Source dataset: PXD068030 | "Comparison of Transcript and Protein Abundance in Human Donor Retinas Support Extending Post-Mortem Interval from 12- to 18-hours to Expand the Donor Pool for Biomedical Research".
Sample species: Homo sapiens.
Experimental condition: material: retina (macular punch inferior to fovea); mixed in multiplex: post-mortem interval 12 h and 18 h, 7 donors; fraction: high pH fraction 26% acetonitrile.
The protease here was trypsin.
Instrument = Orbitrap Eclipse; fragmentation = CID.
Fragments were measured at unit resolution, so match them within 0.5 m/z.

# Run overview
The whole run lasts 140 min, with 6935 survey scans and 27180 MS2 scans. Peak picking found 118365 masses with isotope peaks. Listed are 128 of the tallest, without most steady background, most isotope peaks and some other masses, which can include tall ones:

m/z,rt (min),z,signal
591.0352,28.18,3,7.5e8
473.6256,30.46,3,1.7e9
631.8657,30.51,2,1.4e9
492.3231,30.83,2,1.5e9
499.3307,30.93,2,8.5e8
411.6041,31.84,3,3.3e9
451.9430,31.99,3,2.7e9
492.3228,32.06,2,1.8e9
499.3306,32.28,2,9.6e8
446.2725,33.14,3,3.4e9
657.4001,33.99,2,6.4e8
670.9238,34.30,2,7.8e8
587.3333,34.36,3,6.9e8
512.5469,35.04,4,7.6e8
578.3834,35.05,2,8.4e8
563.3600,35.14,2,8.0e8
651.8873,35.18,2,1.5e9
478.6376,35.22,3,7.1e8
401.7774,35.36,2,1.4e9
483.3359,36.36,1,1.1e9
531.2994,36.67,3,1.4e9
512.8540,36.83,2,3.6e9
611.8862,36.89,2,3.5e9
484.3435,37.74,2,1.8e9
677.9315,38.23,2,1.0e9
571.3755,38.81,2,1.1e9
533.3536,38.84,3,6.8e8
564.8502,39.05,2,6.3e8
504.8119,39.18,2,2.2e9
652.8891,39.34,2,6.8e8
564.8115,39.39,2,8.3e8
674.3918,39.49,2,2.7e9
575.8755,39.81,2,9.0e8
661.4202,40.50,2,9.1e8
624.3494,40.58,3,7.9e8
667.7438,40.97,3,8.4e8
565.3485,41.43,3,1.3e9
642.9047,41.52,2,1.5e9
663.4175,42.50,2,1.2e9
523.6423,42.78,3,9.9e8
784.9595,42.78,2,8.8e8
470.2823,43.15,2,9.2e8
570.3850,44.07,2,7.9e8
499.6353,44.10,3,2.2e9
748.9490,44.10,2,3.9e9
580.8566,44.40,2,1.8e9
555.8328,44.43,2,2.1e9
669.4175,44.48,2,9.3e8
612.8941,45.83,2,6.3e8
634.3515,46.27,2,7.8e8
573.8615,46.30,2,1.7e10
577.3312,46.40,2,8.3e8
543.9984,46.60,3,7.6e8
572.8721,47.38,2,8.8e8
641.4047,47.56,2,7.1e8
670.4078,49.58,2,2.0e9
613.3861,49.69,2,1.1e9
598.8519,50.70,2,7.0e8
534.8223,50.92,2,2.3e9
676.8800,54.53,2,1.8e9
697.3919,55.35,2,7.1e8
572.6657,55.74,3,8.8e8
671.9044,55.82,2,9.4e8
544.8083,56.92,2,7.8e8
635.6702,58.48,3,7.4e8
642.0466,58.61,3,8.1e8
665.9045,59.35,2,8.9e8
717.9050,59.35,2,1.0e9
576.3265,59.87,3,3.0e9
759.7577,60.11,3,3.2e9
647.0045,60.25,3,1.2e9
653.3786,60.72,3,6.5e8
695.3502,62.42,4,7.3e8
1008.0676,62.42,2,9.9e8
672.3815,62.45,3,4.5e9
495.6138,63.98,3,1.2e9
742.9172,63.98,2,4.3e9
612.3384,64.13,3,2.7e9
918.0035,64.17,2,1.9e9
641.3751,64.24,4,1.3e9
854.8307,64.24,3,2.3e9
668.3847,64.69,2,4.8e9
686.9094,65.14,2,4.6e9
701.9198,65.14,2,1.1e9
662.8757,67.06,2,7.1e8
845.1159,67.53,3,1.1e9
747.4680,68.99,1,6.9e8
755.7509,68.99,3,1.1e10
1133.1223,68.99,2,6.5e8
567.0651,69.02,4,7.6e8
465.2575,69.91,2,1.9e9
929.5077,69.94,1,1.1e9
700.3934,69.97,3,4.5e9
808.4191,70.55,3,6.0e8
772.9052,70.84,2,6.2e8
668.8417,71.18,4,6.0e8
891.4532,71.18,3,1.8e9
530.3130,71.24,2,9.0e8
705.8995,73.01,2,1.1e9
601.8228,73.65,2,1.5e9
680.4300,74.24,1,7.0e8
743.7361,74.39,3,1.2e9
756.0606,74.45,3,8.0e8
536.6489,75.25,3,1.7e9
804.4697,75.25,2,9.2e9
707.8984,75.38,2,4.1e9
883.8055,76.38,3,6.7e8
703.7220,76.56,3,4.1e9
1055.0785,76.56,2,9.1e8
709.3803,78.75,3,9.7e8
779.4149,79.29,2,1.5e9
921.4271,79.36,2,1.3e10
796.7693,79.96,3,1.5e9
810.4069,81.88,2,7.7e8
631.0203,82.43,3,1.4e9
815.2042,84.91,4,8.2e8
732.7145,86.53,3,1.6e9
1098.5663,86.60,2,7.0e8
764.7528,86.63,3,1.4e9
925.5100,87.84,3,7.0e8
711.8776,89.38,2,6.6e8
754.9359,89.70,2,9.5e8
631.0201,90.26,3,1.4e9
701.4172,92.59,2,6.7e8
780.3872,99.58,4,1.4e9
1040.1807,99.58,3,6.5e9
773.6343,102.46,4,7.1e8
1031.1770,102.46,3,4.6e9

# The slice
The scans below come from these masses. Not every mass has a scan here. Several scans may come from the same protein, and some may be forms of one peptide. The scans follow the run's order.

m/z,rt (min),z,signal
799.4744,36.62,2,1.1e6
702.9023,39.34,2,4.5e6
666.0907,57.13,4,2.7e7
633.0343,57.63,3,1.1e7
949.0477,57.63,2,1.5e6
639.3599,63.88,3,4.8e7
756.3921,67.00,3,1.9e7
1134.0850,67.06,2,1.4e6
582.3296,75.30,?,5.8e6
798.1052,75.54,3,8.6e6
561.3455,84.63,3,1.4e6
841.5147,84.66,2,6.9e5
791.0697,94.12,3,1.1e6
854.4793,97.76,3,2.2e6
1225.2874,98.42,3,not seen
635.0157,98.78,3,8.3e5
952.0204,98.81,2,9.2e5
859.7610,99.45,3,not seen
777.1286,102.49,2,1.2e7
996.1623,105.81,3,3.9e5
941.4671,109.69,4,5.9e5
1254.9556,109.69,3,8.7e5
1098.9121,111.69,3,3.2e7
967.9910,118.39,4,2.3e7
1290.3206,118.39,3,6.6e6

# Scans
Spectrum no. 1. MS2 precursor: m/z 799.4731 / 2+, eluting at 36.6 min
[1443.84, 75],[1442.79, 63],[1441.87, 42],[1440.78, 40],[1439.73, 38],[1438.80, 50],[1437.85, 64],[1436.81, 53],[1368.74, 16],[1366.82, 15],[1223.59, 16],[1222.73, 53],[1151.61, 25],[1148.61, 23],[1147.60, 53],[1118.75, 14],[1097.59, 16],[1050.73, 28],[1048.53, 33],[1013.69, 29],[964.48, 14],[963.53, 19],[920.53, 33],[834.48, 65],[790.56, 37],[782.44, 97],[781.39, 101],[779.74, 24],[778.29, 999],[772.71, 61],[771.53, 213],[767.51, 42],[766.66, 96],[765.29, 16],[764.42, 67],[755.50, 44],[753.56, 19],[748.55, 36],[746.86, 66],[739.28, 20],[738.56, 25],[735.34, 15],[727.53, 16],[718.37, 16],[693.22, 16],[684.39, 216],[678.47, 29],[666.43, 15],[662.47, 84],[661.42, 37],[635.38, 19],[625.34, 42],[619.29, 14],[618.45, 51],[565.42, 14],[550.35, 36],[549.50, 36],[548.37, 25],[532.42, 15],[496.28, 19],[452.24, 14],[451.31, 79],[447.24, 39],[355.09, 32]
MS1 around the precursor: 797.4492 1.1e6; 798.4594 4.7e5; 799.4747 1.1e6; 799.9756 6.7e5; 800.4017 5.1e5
Hits:
  [TMTpro]-AATSEGVQVK[TMTpro] (probable, 90%)
From: Methyl-CpG-binding protein 2 (MECP2, P51608)
Ions assigned: [(447.24, "b2"), (451.31, "y1"), (452.24, "y1 isotope"), (532.42, "y2-H2O"), (548.37, "b3"), (550.35, "y2"), (635.38, "b4"), (661.42, "y3-NH3"), (678.47, "y3"), (764.42, "b5"), (765.29, "b5 isotope"), (790.56, "parent-H2O^2+"), (834.48, "y5"), (920.53, "b7"), (1048.53, "b8"), (1050.73, "y7"), (1147.60, "b9"), (1148.61, "b9 isotope"), (1151.61, "y8"), (1222.73, "y9"), (1223.59, "y9 isotope")]

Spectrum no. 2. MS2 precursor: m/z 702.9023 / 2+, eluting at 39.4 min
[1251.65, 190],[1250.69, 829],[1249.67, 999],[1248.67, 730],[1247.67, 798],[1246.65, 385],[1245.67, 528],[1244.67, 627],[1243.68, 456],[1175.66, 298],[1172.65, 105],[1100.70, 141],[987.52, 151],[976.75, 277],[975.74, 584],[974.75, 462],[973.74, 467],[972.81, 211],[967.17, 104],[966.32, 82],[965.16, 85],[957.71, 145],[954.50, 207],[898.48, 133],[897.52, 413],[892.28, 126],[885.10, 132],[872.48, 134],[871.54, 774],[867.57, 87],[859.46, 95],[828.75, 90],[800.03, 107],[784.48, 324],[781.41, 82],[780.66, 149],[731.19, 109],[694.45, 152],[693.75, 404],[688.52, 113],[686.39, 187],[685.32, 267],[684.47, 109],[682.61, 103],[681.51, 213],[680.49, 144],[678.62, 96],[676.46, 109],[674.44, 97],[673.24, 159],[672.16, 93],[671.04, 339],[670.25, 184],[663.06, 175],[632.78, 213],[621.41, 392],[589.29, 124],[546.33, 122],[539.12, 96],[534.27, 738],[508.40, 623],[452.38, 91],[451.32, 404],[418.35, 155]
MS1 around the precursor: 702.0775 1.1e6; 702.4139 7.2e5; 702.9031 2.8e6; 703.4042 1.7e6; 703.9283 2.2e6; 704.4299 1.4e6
Hits:
  [TMTpro]-GGDSYIGK[TMTpro] (confident, 98%)
From: Tubby protein homolog (TUB, P50607)
Ions assigned: [(451.32, "y1"), (452.38, "y1 isotope"), (508.40, "y2"), (534.27, "b3"), (621.41, "y3"), (693.75, "parent-H2O^2+"), (784.48, "y4"), (871.54, "y5"), (872.48, "y5 isotope"), (897.52, "b6"), (898.48, "b6 isotope"), (954.50, "b7")]

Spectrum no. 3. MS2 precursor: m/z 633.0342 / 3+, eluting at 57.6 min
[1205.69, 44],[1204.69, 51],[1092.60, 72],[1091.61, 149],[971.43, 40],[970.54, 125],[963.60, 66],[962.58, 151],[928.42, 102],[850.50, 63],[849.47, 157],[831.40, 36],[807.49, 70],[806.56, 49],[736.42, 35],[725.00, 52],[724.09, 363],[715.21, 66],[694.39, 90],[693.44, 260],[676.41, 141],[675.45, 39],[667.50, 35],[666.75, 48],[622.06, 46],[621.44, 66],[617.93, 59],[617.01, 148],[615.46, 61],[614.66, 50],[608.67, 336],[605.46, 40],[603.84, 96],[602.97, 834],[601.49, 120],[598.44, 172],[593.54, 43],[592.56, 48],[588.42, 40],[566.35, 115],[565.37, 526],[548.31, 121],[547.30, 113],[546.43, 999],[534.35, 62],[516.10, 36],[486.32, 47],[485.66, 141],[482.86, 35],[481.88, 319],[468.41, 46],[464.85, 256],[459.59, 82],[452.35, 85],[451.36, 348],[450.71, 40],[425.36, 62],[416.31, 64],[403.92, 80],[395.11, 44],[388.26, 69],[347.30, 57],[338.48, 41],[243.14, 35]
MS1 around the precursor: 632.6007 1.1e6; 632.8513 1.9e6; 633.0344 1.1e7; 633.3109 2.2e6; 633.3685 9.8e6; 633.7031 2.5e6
Hits:
  [TMTpro]-NTESIIELQNK[TMTpro] (confident, 99%)
From: Tubby protein homolog (TUB, P50607)
Ions assigned: [(347.30, "y3^2+"), (403.92, "y4^2+"), (416.31, "b5-H2O^2+"), (425.36, "b5^2+"), (451.36, "y1"), (452.35, "y1 isotope"), (468.41, "y5^2+"), (481.88, "b6^2+"), (546.43, "b7^2+"), (548.31, "y2-NH3"), (565.37, "y2"), (566.35, "y2 isotope"), (602.97, "b8^2+"), (621.44, "a3"), (675.45, "y3-H2O"), (676.41, "y3-NH3"), (693.44, "y3"), (694.39, "y3 isotope"), (724.09, "b10^2+"), (736.42, "b4"), (806.56, "y4"), (849.47, "b5"), (850.50, "b5 isotope"), (962.58, "b6"), (963.60, "b6 isotope"), (1091.61, "b7"), (1092.60, "b7 isotope"), (1204.69, "b8"), (1205.69, "b8 isotope")]

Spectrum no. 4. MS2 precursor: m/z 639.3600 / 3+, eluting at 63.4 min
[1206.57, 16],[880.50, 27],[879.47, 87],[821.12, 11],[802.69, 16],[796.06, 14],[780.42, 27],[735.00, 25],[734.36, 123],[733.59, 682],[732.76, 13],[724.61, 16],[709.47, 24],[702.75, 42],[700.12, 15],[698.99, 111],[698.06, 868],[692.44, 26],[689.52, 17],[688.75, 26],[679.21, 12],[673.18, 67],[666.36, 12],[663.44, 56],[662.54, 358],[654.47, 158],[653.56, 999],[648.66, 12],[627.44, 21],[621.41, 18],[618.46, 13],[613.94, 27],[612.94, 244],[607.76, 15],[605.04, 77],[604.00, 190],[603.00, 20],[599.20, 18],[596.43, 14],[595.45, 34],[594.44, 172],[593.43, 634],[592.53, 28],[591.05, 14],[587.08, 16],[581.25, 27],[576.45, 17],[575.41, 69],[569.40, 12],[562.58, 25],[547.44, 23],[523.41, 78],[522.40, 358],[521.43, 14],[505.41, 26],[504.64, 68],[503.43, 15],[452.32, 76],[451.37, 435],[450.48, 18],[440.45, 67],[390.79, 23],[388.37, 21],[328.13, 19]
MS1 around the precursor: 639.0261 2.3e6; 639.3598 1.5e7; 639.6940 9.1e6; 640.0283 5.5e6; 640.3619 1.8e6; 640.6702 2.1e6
Hits:
  [TMTpro]-SLGM[Oxidation]AVEDTVAAK[TMTpro] (confident, 99%)
From: Ketimine reductase mu-crystallin (CRYM, Q14894)
Ions assigned: [(440.45, "b6^2+"), (451.37, "y1"), (452.32, "y1 isotope"), (522.40, "y2"), (523.41, "y2 isotope"), (575.41, "y3-H2O"), (576.45, "y3-H2O isotope"), (593.43, "y3"), (594.44, "y3 isotope"), (604.00, "b9-H2O^2+"), (612.94, "b9^2+"), (653.56, "b10-H2O^2+"), (662.54, "b10^2+"), (692.44, "y4"), (698.06, "b11^2+"), (709.47, "b4"), (733.59, "b12^2+"), (780.42, "b5"), (879.47, "b6"), (880.50, "b6 isotope")]

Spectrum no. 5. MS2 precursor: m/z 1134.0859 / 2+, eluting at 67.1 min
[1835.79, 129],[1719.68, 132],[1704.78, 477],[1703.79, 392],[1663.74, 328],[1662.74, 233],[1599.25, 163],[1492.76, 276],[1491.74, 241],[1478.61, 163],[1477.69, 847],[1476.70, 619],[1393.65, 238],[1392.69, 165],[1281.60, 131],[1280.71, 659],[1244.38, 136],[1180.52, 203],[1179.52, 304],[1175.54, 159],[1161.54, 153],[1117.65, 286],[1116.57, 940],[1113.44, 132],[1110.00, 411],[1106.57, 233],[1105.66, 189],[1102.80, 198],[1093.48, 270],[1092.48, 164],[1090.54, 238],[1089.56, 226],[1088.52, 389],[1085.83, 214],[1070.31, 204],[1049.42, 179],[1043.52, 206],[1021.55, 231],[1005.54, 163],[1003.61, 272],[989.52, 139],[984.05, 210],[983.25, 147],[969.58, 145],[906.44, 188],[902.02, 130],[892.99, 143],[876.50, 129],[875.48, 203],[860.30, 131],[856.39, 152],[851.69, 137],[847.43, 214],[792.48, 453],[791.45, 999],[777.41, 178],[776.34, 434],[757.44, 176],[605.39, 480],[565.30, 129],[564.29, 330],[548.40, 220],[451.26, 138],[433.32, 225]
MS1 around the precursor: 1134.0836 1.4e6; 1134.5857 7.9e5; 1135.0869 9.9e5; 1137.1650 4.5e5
Hits:
  [TMTpro]-QMPDVNVSWDGEGPK[TMTpro] (confident, 99%)
From: Pyruvate dehydrogenase protein X component, mitochondrial (PDHX, O00330)
Ions assigned: [(433.32, "b1 or y1-H2O"), (451.26, "y1"), (548.40, "y2"), (564.29, "b2"), (565.30, "b2 isotope"), (605.39, "y3"), (776.34, "b4"), (777.41, "b4 isotope"), (791.45, "y5"), (792.48, "y5 isotope"), (847.43, "a5"), (875.48, "b5"), (876.50, "b5 isotope"), (906.44, "y6"), (989.52, "b6"), (1088.52, "b7"), (1089.56, "b7 isotope"), (1092.48, "y7"), (1161.54, "y8-H2O"), (1175.54, "b8"), (1179.52, "y8"), (1180.52, "y8 isotope"), (1392.69, "y10"), (1476.70, "b10"), (1491.74, "y11"), (1492.76, "y11 isotope"), (1662.74, "b12"), (1703.79, "y13"), (1704.78, "y13 isotope"), (1719.68, "b13")]

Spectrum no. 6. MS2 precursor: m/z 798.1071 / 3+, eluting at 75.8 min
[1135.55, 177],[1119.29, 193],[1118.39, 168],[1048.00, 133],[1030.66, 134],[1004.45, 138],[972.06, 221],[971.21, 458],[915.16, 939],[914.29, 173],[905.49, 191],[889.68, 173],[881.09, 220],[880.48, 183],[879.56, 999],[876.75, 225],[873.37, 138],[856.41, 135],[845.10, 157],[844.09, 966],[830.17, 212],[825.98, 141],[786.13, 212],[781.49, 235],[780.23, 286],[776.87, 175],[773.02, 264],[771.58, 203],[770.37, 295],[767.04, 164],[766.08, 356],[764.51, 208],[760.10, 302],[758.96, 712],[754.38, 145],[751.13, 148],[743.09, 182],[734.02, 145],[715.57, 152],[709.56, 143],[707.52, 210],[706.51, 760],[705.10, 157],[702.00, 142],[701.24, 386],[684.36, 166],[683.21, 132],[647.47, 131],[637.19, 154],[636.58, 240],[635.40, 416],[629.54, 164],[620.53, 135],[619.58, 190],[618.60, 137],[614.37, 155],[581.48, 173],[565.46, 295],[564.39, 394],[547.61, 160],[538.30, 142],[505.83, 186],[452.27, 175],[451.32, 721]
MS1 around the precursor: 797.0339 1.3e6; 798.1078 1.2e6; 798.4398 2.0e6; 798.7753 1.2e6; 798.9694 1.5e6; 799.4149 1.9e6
Hits:
  [TMTpro]-SVGLEDVMHEDAVAALK[TMTpro] (confident, 99%)
From: Disks large homolog 4 (DLG4, P78352)
Ions assigned: [(451.32, "y1"), (452.27, "y1 isotope"), (564.39, "y2"), (629.54, "y9^2+"), (635.40, "y3"), (701.24, "b10^2+"), (706.51, "y4"), (707.52, "y4 isotope"), (758.96, "b11^2+"), (844.09, "b13^2+"), (879.56, "b14^2+"), (905.49, "b6"), (915.16, "b15^2+"), (1135.55, "b8")]

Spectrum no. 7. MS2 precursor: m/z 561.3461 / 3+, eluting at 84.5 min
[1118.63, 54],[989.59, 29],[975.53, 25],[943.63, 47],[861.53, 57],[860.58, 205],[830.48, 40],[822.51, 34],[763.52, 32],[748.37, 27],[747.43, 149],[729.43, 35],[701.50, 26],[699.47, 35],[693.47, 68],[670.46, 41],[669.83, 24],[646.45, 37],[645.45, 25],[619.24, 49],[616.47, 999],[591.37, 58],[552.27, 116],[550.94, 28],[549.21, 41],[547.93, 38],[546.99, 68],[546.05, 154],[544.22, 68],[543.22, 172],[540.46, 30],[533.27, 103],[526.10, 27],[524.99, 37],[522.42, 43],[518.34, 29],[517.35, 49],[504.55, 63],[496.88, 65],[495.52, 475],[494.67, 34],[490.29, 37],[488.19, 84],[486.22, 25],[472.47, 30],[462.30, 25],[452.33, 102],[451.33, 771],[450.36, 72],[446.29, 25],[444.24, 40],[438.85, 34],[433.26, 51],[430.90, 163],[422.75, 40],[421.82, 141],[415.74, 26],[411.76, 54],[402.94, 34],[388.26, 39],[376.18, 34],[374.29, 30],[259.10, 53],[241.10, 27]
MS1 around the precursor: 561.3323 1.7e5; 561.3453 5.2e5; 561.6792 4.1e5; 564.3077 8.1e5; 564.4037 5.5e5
Hits:
  [TMTpro]-IVETIEELK[TMTpro] (confident, 99%)
From: Zinc finger MYM-type protein 3 (ZMYM3, Q14202)
Ions assigned: [(374.29, "b4^2+"), (411.76, "y4^2+"), (421.82, "b5-H2O^2+"), (430.90, "b5^2+"), (451.33, "y1"), (452.33, "y1 isotope"), (495.52, "b6^2+"), (517.35, "b2"), (616.47, "b8^2+"), (646.45, "b3"), (693.47, "y3"), (729.43, "b4-H2O"), (747.43, "b4"), (748.37, "b4 isotope"), (822.51, "y4"), (860.58, "b5"), (861.53, "b5 isotope"), (989.59, "b6"), (1118.63, "b7")]

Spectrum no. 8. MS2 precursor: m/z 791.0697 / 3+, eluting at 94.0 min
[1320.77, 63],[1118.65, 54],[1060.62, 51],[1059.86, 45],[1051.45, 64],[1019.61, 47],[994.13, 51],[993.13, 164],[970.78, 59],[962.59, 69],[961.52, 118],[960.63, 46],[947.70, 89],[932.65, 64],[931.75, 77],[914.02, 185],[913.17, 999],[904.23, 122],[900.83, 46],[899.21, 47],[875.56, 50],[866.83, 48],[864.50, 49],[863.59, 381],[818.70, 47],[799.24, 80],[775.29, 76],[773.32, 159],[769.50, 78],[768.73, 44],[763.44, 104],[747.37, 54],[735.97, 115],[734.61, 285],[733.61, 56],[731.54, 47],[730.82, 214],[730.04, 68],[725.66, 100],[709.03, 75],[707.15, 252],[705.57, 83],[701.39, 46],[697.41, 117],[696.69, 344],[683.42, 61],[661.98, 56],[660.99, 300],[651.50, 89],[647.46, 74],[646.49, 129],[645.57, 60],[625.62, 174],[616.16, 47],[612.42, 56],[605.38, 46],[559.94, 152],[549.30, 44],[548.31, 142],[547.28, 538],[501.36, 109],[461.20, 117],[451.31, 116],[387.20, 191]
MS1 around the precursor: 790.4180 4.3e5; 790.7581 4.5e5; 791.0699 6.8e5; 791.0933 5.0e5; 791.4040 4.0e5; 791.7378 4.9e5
Hits:
  [TMTpro]-STLVAGSVVMAFEEVC[Carbamidomethyl]PDR (probable, 90%)
From: AP-3 complex subunit beta-1 (AP3B1, O00203)
Ions assigned: [(387.20, "y3"), (547.28, "y4"), (548.31, "y4 isotope"), (559.94, "b9^2+"), (625.62, "b10^2+"), (646.49, "y5"), (660.99, "b11^2+"), (705.57, "b4"), (725.66, "b12-H2O^2+"), (734.61, "b12^2+"), (775.29, "y6"), (799.24, "b13^2+"), (863.59, "b14^2+"), (904.23, "y7 or b15-H2O^2+"), (913.17, "b15^2+"), (993.13, "b16^2+"), (1019.61, "b8"), (1051.45, "y8"), (1118.65, "b9"), (1320.77, "b11")]

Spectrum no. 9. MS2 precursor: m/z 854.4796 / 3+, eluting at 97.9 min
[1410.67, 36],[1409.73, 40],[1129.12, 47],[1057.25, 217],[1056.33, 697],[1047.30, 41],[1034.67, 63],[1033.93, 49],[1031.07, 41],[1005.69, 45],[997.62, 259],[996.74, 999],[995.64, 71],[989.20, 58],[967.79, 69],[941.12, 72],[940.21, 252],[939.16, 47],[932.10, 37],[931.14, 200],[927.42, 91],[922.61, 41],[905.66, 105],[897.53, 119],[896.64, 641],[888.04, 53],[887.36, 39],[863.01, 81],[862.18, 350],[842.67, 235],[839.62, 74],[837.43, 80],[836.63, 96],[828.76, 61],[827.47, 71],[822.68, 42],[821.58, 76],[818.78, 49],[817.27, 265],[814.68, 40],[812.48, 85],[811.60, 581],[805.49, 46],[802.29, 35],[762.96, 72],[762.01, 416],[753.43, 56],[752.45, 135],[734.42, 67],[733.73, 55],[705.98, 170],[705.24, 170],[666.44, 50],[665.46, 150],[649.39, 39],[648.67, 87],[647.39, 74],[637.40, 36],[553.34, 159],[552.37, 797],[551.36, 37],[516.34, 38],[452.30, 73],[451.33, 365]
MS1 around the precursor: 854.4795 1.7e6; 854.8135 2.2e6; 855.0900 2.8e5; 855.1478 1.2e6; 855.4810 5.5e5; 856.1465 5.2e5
Hits:
  [TMTpro]-EM[Oxidation]ATISEDVIIVTSSLTK[TMTpro] (probable, 90%)
From: Coatomer subunit gamma-2 (COPG2, Q9UBF2)
Ions assigned: [(451.33, "y1"), (452.30, "y1 isotope"), (552.37, "y2"), (647.39, "y3-H2O"), (648.67, "b9^2+"), (665.46, "y3"), (666.44, "y3 isotope"), (705.24, "b10^2+"), (734.42, "y4-H2O"), (752.45, "y4"), (762.01, "b11^2+"), (811.60, "b12^2+"), (821.58, "y5-H2O"), (822.68, "y5-H2O isotope"), (862.18, "b13^2+"), (896.64, "b14-H2O^2+"), (905.66, "b14^2+"), (922.61, "y6-H2O"), (940.21, "b15-H2O^2+"), (996.74, "b16-H2O^2+"), (1005.69, "b16^2+"), (1056.33, "b17^2+"), (1409.73, "b10"), (1410.67, "b10 isotope")]

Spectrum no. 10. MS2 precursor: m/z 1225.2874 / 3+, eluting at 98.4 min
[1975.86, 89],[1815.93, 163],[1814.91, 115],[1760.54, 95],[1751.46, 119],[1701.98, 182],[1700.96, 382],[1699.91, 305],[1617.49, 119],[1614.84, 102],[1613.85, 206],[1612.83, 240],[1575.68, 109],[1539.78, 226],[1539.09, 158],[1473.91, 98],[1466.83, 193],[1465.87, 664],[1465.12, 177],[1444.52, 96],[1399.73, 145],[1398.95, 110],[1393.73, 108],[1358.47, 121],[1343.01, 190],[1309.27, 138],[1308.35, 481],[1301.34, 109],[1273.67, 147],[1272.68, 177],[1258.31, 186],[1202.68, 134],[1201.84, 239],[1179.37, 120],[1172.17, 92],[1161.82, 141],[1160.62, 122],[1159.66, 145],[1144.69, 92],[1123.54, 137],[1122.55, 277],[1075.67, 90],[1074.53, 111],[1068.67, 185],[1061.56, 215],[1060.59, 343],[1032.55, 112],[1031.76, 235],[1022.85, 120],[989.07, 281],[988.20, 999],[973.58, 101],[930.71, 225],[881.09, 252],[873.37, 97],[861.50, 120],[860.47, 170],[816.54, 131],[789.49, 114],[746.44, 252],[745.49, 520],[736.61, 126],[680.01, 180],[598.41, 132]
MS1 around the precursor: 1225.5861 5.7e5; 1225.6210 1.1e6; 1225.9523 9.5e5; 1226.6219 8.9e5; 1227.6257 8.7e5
Hits:
  [TMTpro]-LGEGQFGEVHLC[Carbamidomethyl]EVDSPQDLVSLDFPLNVR (confident, 99%)
From: Epithelial discoidin domain-containing receptor 1 (DDR1, Q08345)
Ions assigned: [(598.41, "y5"), (680.01, "b10^2+"), (736.61, "b11^2+"), (745.49, "y6"), (746.44, "y6 isotope"), (789.49, "b5"), (816.54, "b12^2+"), (860.47, "y7"), (861.50, "y7 isotope"), (881.09, "b13^2+"), (930.71, "b14^2+"), (973.58, "y8"), (988.20, "b15^2+"), (1031.76, "b16^2+"), (1060.59, "y9"), (1061.56, "y9 isotope"), (1122.55, "b8"), (1123.54, "b8 isotope"), (1159.66, "y10"), (1160.62, "y10 isotope"), (1201.84, "b19^2+"), (1258.31, "b20^2+"), (1272.68, "y11"), (1273.67, "y11 isotope"), (1465.12, "b24^2+"), (1539.09, "b25^2+"), (1612.83, "y14"), (1699.91, "y15"), (1700.96, "b28^2+"), (1814.91, "y16")]

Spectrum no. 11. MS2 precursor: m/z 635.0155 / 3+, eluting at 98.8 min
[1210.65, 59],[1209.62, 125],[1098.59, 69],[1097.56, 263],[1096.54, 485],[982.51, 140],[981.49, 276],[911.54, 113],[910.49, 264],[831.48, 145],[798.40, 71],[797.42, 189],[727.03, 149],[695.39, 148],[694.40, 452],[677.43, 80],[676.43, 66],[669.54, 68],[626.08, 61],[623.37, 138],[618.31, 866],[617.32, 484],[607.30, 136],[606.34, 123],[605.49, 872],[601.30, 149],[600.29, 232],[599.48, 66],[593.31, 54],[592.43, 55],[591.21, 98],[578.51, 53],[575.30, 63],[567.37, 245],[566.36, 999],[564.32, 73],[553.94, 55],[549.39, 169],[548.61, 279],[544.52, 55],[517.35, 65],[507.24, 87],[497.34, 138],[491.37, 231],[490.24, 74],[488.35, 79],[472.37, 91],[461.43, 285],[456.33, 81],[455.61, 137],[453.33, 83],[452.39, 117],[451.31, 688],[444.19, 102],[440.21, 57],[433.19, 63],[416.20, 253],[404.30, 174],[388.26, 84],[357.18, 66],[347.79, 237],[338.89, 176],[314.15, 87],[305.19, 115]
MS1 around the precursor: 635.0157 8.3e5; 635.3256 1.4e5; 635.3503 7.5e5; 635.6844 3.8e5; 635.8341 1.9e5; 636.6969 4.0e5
Hits:
  [TMTpro]-VLC[Trioxidation]ELADLQDK[TMTpro] (probable, 85%)
From: T-complex protein 1 subunit alpha (TCP1, P17987)
Ions assigned: [(347.79, "y3^2+"), (404.30, "b1"), (451.31, "y1"), (452.39, "y1 isotope"), (455.61, "b5^2+"), (488.35, "y6-H2O^2+"), (491.37, "b6^2+"), (497.34, "y6^2+"), (517.35, "b2"), (553.94, "y7^2+"), (566.36, "y2"), (567.37, "y2 isotope"), (605.49, "b8^2+"), (618.31, "y8^2+"), (669.54, "b9^2+"), (676.43, "y3-H2O"), (694.40, "y3"), (695.39, "y3 isotope"), (727.03, "b10^2+"), (797.42, "b4"), (798.40, "b4 isotope"), (910.49, "b5"), (911.54, "b5 isotope"), (981.49, "b6"), (982.51, "b6 isotope"), (1096.54, "b7"), (1097.56, "b7 isotope"), (1209.62, "b8"), (1210.65, "b8 isotope")]

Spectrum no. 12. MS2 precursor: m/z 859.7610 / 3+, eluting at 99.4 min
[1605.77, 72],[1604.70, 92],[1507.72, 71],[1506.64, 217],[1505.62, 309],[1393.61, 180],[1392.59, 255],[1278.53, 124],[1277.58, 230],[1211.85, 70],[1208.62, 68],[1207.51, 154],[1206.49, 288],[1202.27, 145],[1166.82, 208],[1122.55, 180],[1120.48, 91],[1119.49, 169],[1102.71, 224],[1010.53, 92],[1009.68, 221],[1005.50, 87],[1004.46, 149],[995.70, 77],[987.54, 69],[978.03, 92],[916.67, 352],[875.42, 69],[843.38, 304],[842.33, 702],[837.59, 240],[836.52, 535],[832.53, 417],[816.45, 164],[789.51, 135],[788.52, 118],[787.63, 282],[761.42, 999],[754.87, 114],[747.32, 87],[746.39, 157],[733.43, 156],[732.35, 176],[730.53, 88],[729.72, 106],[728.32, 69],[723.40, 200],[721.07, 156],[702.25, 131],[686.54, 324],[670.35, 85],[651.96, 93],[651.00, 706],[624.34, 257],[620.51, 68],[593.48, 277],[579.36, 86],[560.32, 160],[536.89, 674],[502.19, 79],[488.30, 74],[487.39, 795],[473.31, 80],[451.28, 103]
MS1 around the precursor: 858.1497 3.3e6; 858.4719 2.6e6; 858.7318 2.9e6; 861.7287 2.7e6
Hits:
  [TMTpro]-FGDVLHVIDASDEEWWQAR (confident, 99%)
From: Disks large homolog 4 (DLG4, P78352)
Ions assigned: [(487.39, "b6^2+"), (536.89, "b7^2+"), (560.32, "y4"), (593.48, "b8^2+"), (624.34, "b3"), (651.00, "b9^2+"), (686.54, "b10^2+"), (721.07, "b11-H2O^2+"), (723.40, "b4"), (728.32, "y5-H2O"), (746.39, "y5"), (747.32, "y5 isotope"), (787.63, "b12^2+"), (836.52, "b5"), (837.59, "b5 isotope"), (875.42, "y6"), (916.67, "b14^2+"), (987.54, "y7-NH3"), (1004.46, "y7"), (1005.50, "y7 isotope"), (1009.68, "b15^2+"), (1102.71, "b16^2+"), (1119.49, "y8"), (1120.48, "y8 isotope"), (1166.82, "b17^2+"), (1202.27, "b18^2+"), (1206.49, "y9"), (1207.51, "y9 isotope"), (1277.58, "y10"), (1278.53, "y10 isotope"), (1392.59, "y11"), (1393.61, "y11 isotope"), (1505.62, "y12"), (1506.64, "y12 isotope"), (1604.70, "y13"), (1605.77, "y13 isotope")]

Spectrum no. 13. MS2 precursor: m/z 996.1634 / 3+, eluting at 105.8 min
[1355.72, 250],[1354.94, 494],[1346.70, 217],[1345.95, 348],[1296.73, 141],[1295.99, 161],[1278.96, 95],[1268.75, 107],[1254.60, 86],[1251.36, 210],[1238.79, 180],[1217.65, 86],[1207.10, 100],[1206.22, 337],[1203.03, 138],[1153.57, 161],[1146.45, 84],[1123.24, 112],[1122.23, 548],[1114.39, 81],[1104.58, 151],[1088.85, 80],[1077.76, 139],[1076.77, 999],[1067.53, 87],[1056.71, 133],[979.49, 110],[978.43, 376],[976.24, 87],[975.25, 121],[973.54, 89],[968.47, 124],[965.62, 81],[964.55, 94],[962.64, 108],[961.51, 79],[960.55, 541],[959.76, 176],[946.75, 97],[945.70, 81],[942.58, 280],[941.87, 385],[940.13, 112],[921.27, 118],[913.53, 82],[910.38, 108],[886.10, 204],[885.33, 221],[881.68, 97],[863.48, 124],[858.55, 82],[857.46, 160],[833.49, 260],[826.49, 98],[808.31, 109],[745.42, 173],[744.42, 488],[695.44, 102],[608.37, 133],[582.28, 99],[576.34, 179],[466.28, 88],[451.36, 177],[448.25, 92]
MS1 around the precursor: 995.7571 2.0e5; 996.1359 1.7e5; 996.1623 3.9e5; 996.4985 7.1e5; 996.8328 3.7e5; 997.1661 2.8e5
Hits:
  [TMTpro]-VTVQMEPSDSYEVLSC[Carbamidomethyl]IPAPSLPY (probable, 90%)
From: Coatomer subunit gamma-2 (COPG2, Q9UBF2)
Ions assigned: [(576.34, "y5"), (744.42, "y7"), (745.42, "y7 isotope"), (857.46, "y8"), (858.55, "y8 isotope"), (863.48, "b5"), (941.87, "b14^2+"), (1056.71, "b16-H2O^2+"), (1104.58, "y10"), (1122.23, "b17^2+"), (1206.22, "b19^2+"), (1217.65, "y11"), (1254.60, "b20^2+"), (1345.95, "b22-H2O^2+"), (1354.94, "b22^2+")]

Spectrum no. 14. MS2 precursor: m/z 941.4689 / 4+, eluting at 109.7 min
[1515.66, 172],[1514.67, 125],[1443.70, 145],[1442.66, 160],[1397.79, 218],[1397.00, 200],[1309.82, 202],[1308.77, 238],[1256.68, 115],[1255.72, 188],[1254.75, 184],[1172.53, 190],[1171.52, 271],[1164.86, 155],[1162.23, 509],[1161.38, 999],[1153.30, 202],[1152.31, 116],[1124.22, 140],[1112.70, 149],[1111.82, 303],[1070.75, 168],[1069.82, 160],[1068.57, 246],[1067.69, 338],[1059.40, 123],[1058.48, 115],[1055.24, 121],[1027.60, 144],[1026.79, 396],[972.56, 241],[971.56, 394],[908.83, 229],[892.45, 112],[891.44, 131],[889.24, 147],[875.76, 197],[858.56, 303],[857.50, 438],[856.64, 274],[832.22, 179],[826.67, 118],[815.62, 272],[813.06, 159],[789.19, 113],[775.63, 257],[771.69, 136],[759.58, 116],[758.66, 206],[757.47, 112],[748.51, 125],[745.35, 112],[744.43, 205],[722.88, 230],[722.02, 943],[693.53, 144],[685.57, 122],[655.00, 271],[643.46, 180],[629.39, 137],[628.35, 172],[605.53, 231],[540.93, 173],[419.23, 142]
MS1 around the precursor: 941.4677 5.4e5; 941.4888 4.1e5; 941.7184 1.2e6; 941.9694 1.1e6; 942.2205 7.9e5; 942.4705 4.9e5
Hits:
  [TMTpro]-NPLDINPSVDFLFDC[Carbamidomethyl]GLVGPEDVSTEQDLPR (confident, 99%)
From: Zinc finger MYM-type protein 3 (ZMYM3, Q14202)
Ions assigned: [(419.23, "b1"), (628.35, "y5"), (693.53, "y12^2+"), (722.02, "y13^2+"), (744.43, "b4"), (745.35, "b4 isotope"), (757.47, "y6"), (856.64, "y16^2+"), (857.50, "b5"), (858.56, "b5 isotope"), (971.56, "b6"), (972.56, "b6 isotope"), (1026.79, "b15^2+"), (1055.24, "b16^2+"), (1067.69, "y19^2+"), (1111.82, "b17^2+"), (1124.22, "y20^2+"), (1152.31, "b18-H2O^2+"), (1161.38, "b18^2+"), (1254.75, "b9"), (1397.00, "y25^2+"), (1442.66, "y13"), (1443.70, "y13 isotope")]

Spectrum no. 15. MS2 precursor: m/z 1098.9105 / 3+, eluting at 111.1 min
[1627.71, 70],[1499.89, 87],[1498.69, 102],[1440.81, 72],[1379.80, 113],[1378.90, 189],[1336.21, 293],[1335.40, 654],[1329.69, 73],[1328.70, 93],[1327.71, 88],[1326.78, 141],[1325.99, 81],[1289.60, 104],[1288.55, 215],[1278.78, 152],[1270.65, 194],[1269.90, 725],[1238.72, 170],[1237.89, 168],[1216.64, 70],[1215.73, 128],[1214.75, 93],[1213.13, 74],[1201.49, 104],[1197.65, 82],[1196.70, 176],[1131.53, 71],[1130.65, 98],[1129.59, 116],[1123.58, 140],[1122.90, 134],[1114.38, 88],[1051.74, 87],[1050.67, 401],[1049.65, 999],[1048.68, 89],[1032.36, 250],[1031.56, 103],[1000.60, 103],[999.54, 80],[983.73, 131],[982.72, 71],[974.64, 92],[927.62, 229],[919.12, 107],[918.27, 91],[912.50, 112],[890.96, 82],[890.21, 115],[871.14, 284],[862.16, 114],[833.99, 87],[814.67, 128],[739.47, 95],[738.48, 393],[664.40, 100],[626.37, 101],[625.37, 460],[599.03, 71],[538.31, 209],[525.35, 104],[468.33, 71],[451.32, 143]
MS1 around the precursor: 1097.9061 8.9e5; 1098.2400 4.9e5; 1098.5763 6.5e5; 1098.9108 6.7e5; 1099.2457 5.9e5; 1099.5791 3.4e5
Hits: no reliable match

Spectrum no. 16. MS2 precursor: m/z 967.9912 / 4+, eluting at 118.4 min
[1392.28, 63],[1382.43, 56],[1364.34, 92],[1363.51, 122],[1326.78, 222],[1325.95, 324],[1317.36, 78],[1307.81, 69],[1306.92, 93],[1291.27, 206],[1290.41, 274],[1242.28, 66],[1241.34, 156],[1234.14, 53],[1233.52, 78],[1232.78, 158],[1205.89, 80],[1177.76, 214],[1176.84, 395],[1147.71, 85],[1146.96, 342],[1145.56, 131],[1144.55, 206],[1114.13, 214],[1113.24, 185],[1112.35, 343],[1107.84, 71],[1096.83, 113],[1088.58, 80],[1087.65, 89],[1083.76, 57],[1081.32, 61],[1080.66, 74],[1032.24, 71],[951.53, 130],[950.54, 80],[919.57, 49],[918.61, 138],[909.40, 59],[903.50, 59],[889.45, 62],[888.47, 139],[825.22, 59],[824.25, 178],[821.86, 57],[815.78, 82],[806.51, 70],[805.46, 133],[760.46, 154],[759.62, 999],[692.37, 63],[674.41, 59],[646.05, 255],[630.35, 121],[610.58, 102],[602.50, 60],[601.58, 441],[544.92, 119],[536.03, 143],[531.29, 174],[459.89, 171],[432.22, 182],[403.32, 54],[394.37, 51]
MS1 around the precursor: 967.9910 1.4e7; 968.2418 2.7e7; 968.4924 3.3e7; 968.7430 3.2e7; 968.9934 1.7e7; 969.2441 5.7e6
Hits:
  [TMTpro]-ASGATILSTLANLEGEETFEAAMLGQAEEVVQER (confident, 99%)
From: T-complex protein 1 subunit alpha (TCP1, P17987)
Ions assigned: [(432.22, "y3"), (459.89, "b7^2+"), (531.29, "y4"), (610.58, "b10^2+"), (630.35, "y5"), (646.05, "b11^2+"), (674.41, "b5-H2O"), (692.37, "b5"), (759.62, "b13^2+ or y6"), (805.46, "b6"), (806.51, "b6 isotope"), (888.47, "y7"), (889.45, "y7 isotope"), (918.61, "b7"), (919.57, "b7 isotope"), (1032.24, "b18^2+"), (1083.76, "y19^2+"), (1087.65, "y9"), (1112.35, "y20^2+"), (1144.55, "y10"), (1145.56, "y10 isotope"), (1176.84, "y21^2+"), (1205.89, "b21^2+"), (1241.34, "b22^2+"), (1290.41, "y23^2+"), (1306.92, "b23^2+"), (1325.95, "y24^2+"), (1363.51, "b24^2+"), (1382.43, "y25^2+")]

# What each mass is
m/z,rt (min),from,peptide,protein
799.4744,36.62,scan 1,[TMTpro]-AATSEGVQVK[TMTpro],MECP2
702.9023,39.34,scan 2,[TMTpro]-GGDSYIGK[TMTpro],TUB
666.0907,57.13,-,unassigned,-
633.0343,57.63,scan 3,[TMTpro]-NTESIIELQNK[TMTpro],TUB
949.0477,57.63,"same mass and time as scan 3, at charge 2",[TMTpro]-NTESIIELQNK[TMTpro],TUB
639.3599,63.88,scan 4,[TMTpro]-SLGM[Oxidation]AVEDTVAAK[TMTpro],CRYM
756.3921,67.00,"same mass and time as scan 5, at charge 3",[TMTpro]-QMPDVNVSWDGEGPK[TMTpro],PDHX
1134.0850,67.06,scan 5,[TMTpro]-QMPDVNVSWDGEGPK[TMTpro],PDHX
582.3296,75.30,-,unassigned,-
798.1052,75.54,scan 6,[TMTpro]-SVGLEDVMHEDAVAALK[TMTpro],DLG4
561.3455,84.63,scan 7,[TMTpro]-IVETIEELK[TMTpro],ZMYM3
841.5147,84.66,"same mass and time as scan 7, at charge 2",[TMTpro]-IVETIEELK[TMTpro],ZMYM3
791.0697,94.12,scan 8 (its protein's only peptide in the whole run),[TMTpro]-STLVAGSVVMAFEEVC[Carbamidomethyl]PDR,AP3B1 (rests on one peptide)
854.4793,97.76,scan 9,[TMTpro]-EM[Oxidation]ATISEDVIIVTSSLTK[TMTpro],COPG2
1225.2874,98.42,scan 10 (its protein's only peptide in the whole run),[TMTpro]-LGEGQFGEVHLC[Carbamidomethyl]EVDSPQDLVSLDFPLNVR,DDR1 (rests on one peptide)
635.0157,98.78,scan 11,[TMTpro]-VLC[Trioxidation]ELADLQDK[TMTpro],TCP1
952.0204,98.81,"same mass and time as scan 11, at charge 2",[TMTpro]-VLC[Trioxidation]ELADLQDK[TMTpro],TCP1
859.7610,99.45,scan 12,[TMTpro]-FGDVLHVIDASDEEWWQAR,DLG4
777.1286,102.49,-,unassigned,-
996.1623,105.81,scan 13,[TMTpro]-VTVQMEPSDSYEVLSC[Carbamidomethyl]IPAPSLPY,COPG2
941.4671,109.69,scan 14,[TMTpro]-NPLDINPSVDFLFDC[Carbamidomethyl]GLVGPEDVSTEQDLPR,ZMYM3
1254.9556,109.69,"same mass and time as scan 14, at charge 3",[TMTpro]-NPLDINPSVDFLFDC[Carbamidomethyl]GLVGPEDVSTEQDLPR,ZMYM3
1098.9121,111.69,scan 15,unassigned,-
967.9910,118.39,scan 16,[TMTpro]-ASGATILSTLANLEGEETFEAAMLGQAEEVVQER,TCP1
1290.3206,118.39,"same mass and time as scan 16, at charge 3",[TMTpro]-ASGATILSTLANLEGEETFEAAMLGQAEEVVQER,TCP1

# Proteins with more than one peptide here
- Scans 2 and 3: 2 peptides of Tubby protein homolog (TUB, P50607). These scans cover residues 324-331 and 418-428 of its 506 residues.
- Scans 6 and 12: 2 peptides of Disks large homolog 4 (DLG4, P78352). These scans cover residues 217-233 and 456-474 of its 724 residues.
- Scans 7 and 14: 2 peptides of Zinc finger MYM-type protein 3 (ZMYM3, Q14202). These scans cover residues 912-920 and 1003-1033 of its 1370 residues.
- Scans 9 and 13: 2 peptides of Coatomer subunit gamma-2 (COPG2, Q9UBF2). These scans cover residues 94-111 and 674-697 of its 871 residues.
- Scans 11 and 16: 2 peptides of T-complex protein 1 subunit alpha (TCP1, P17987). These scans cover residues 74-84 and 322-355 of its 556 residues.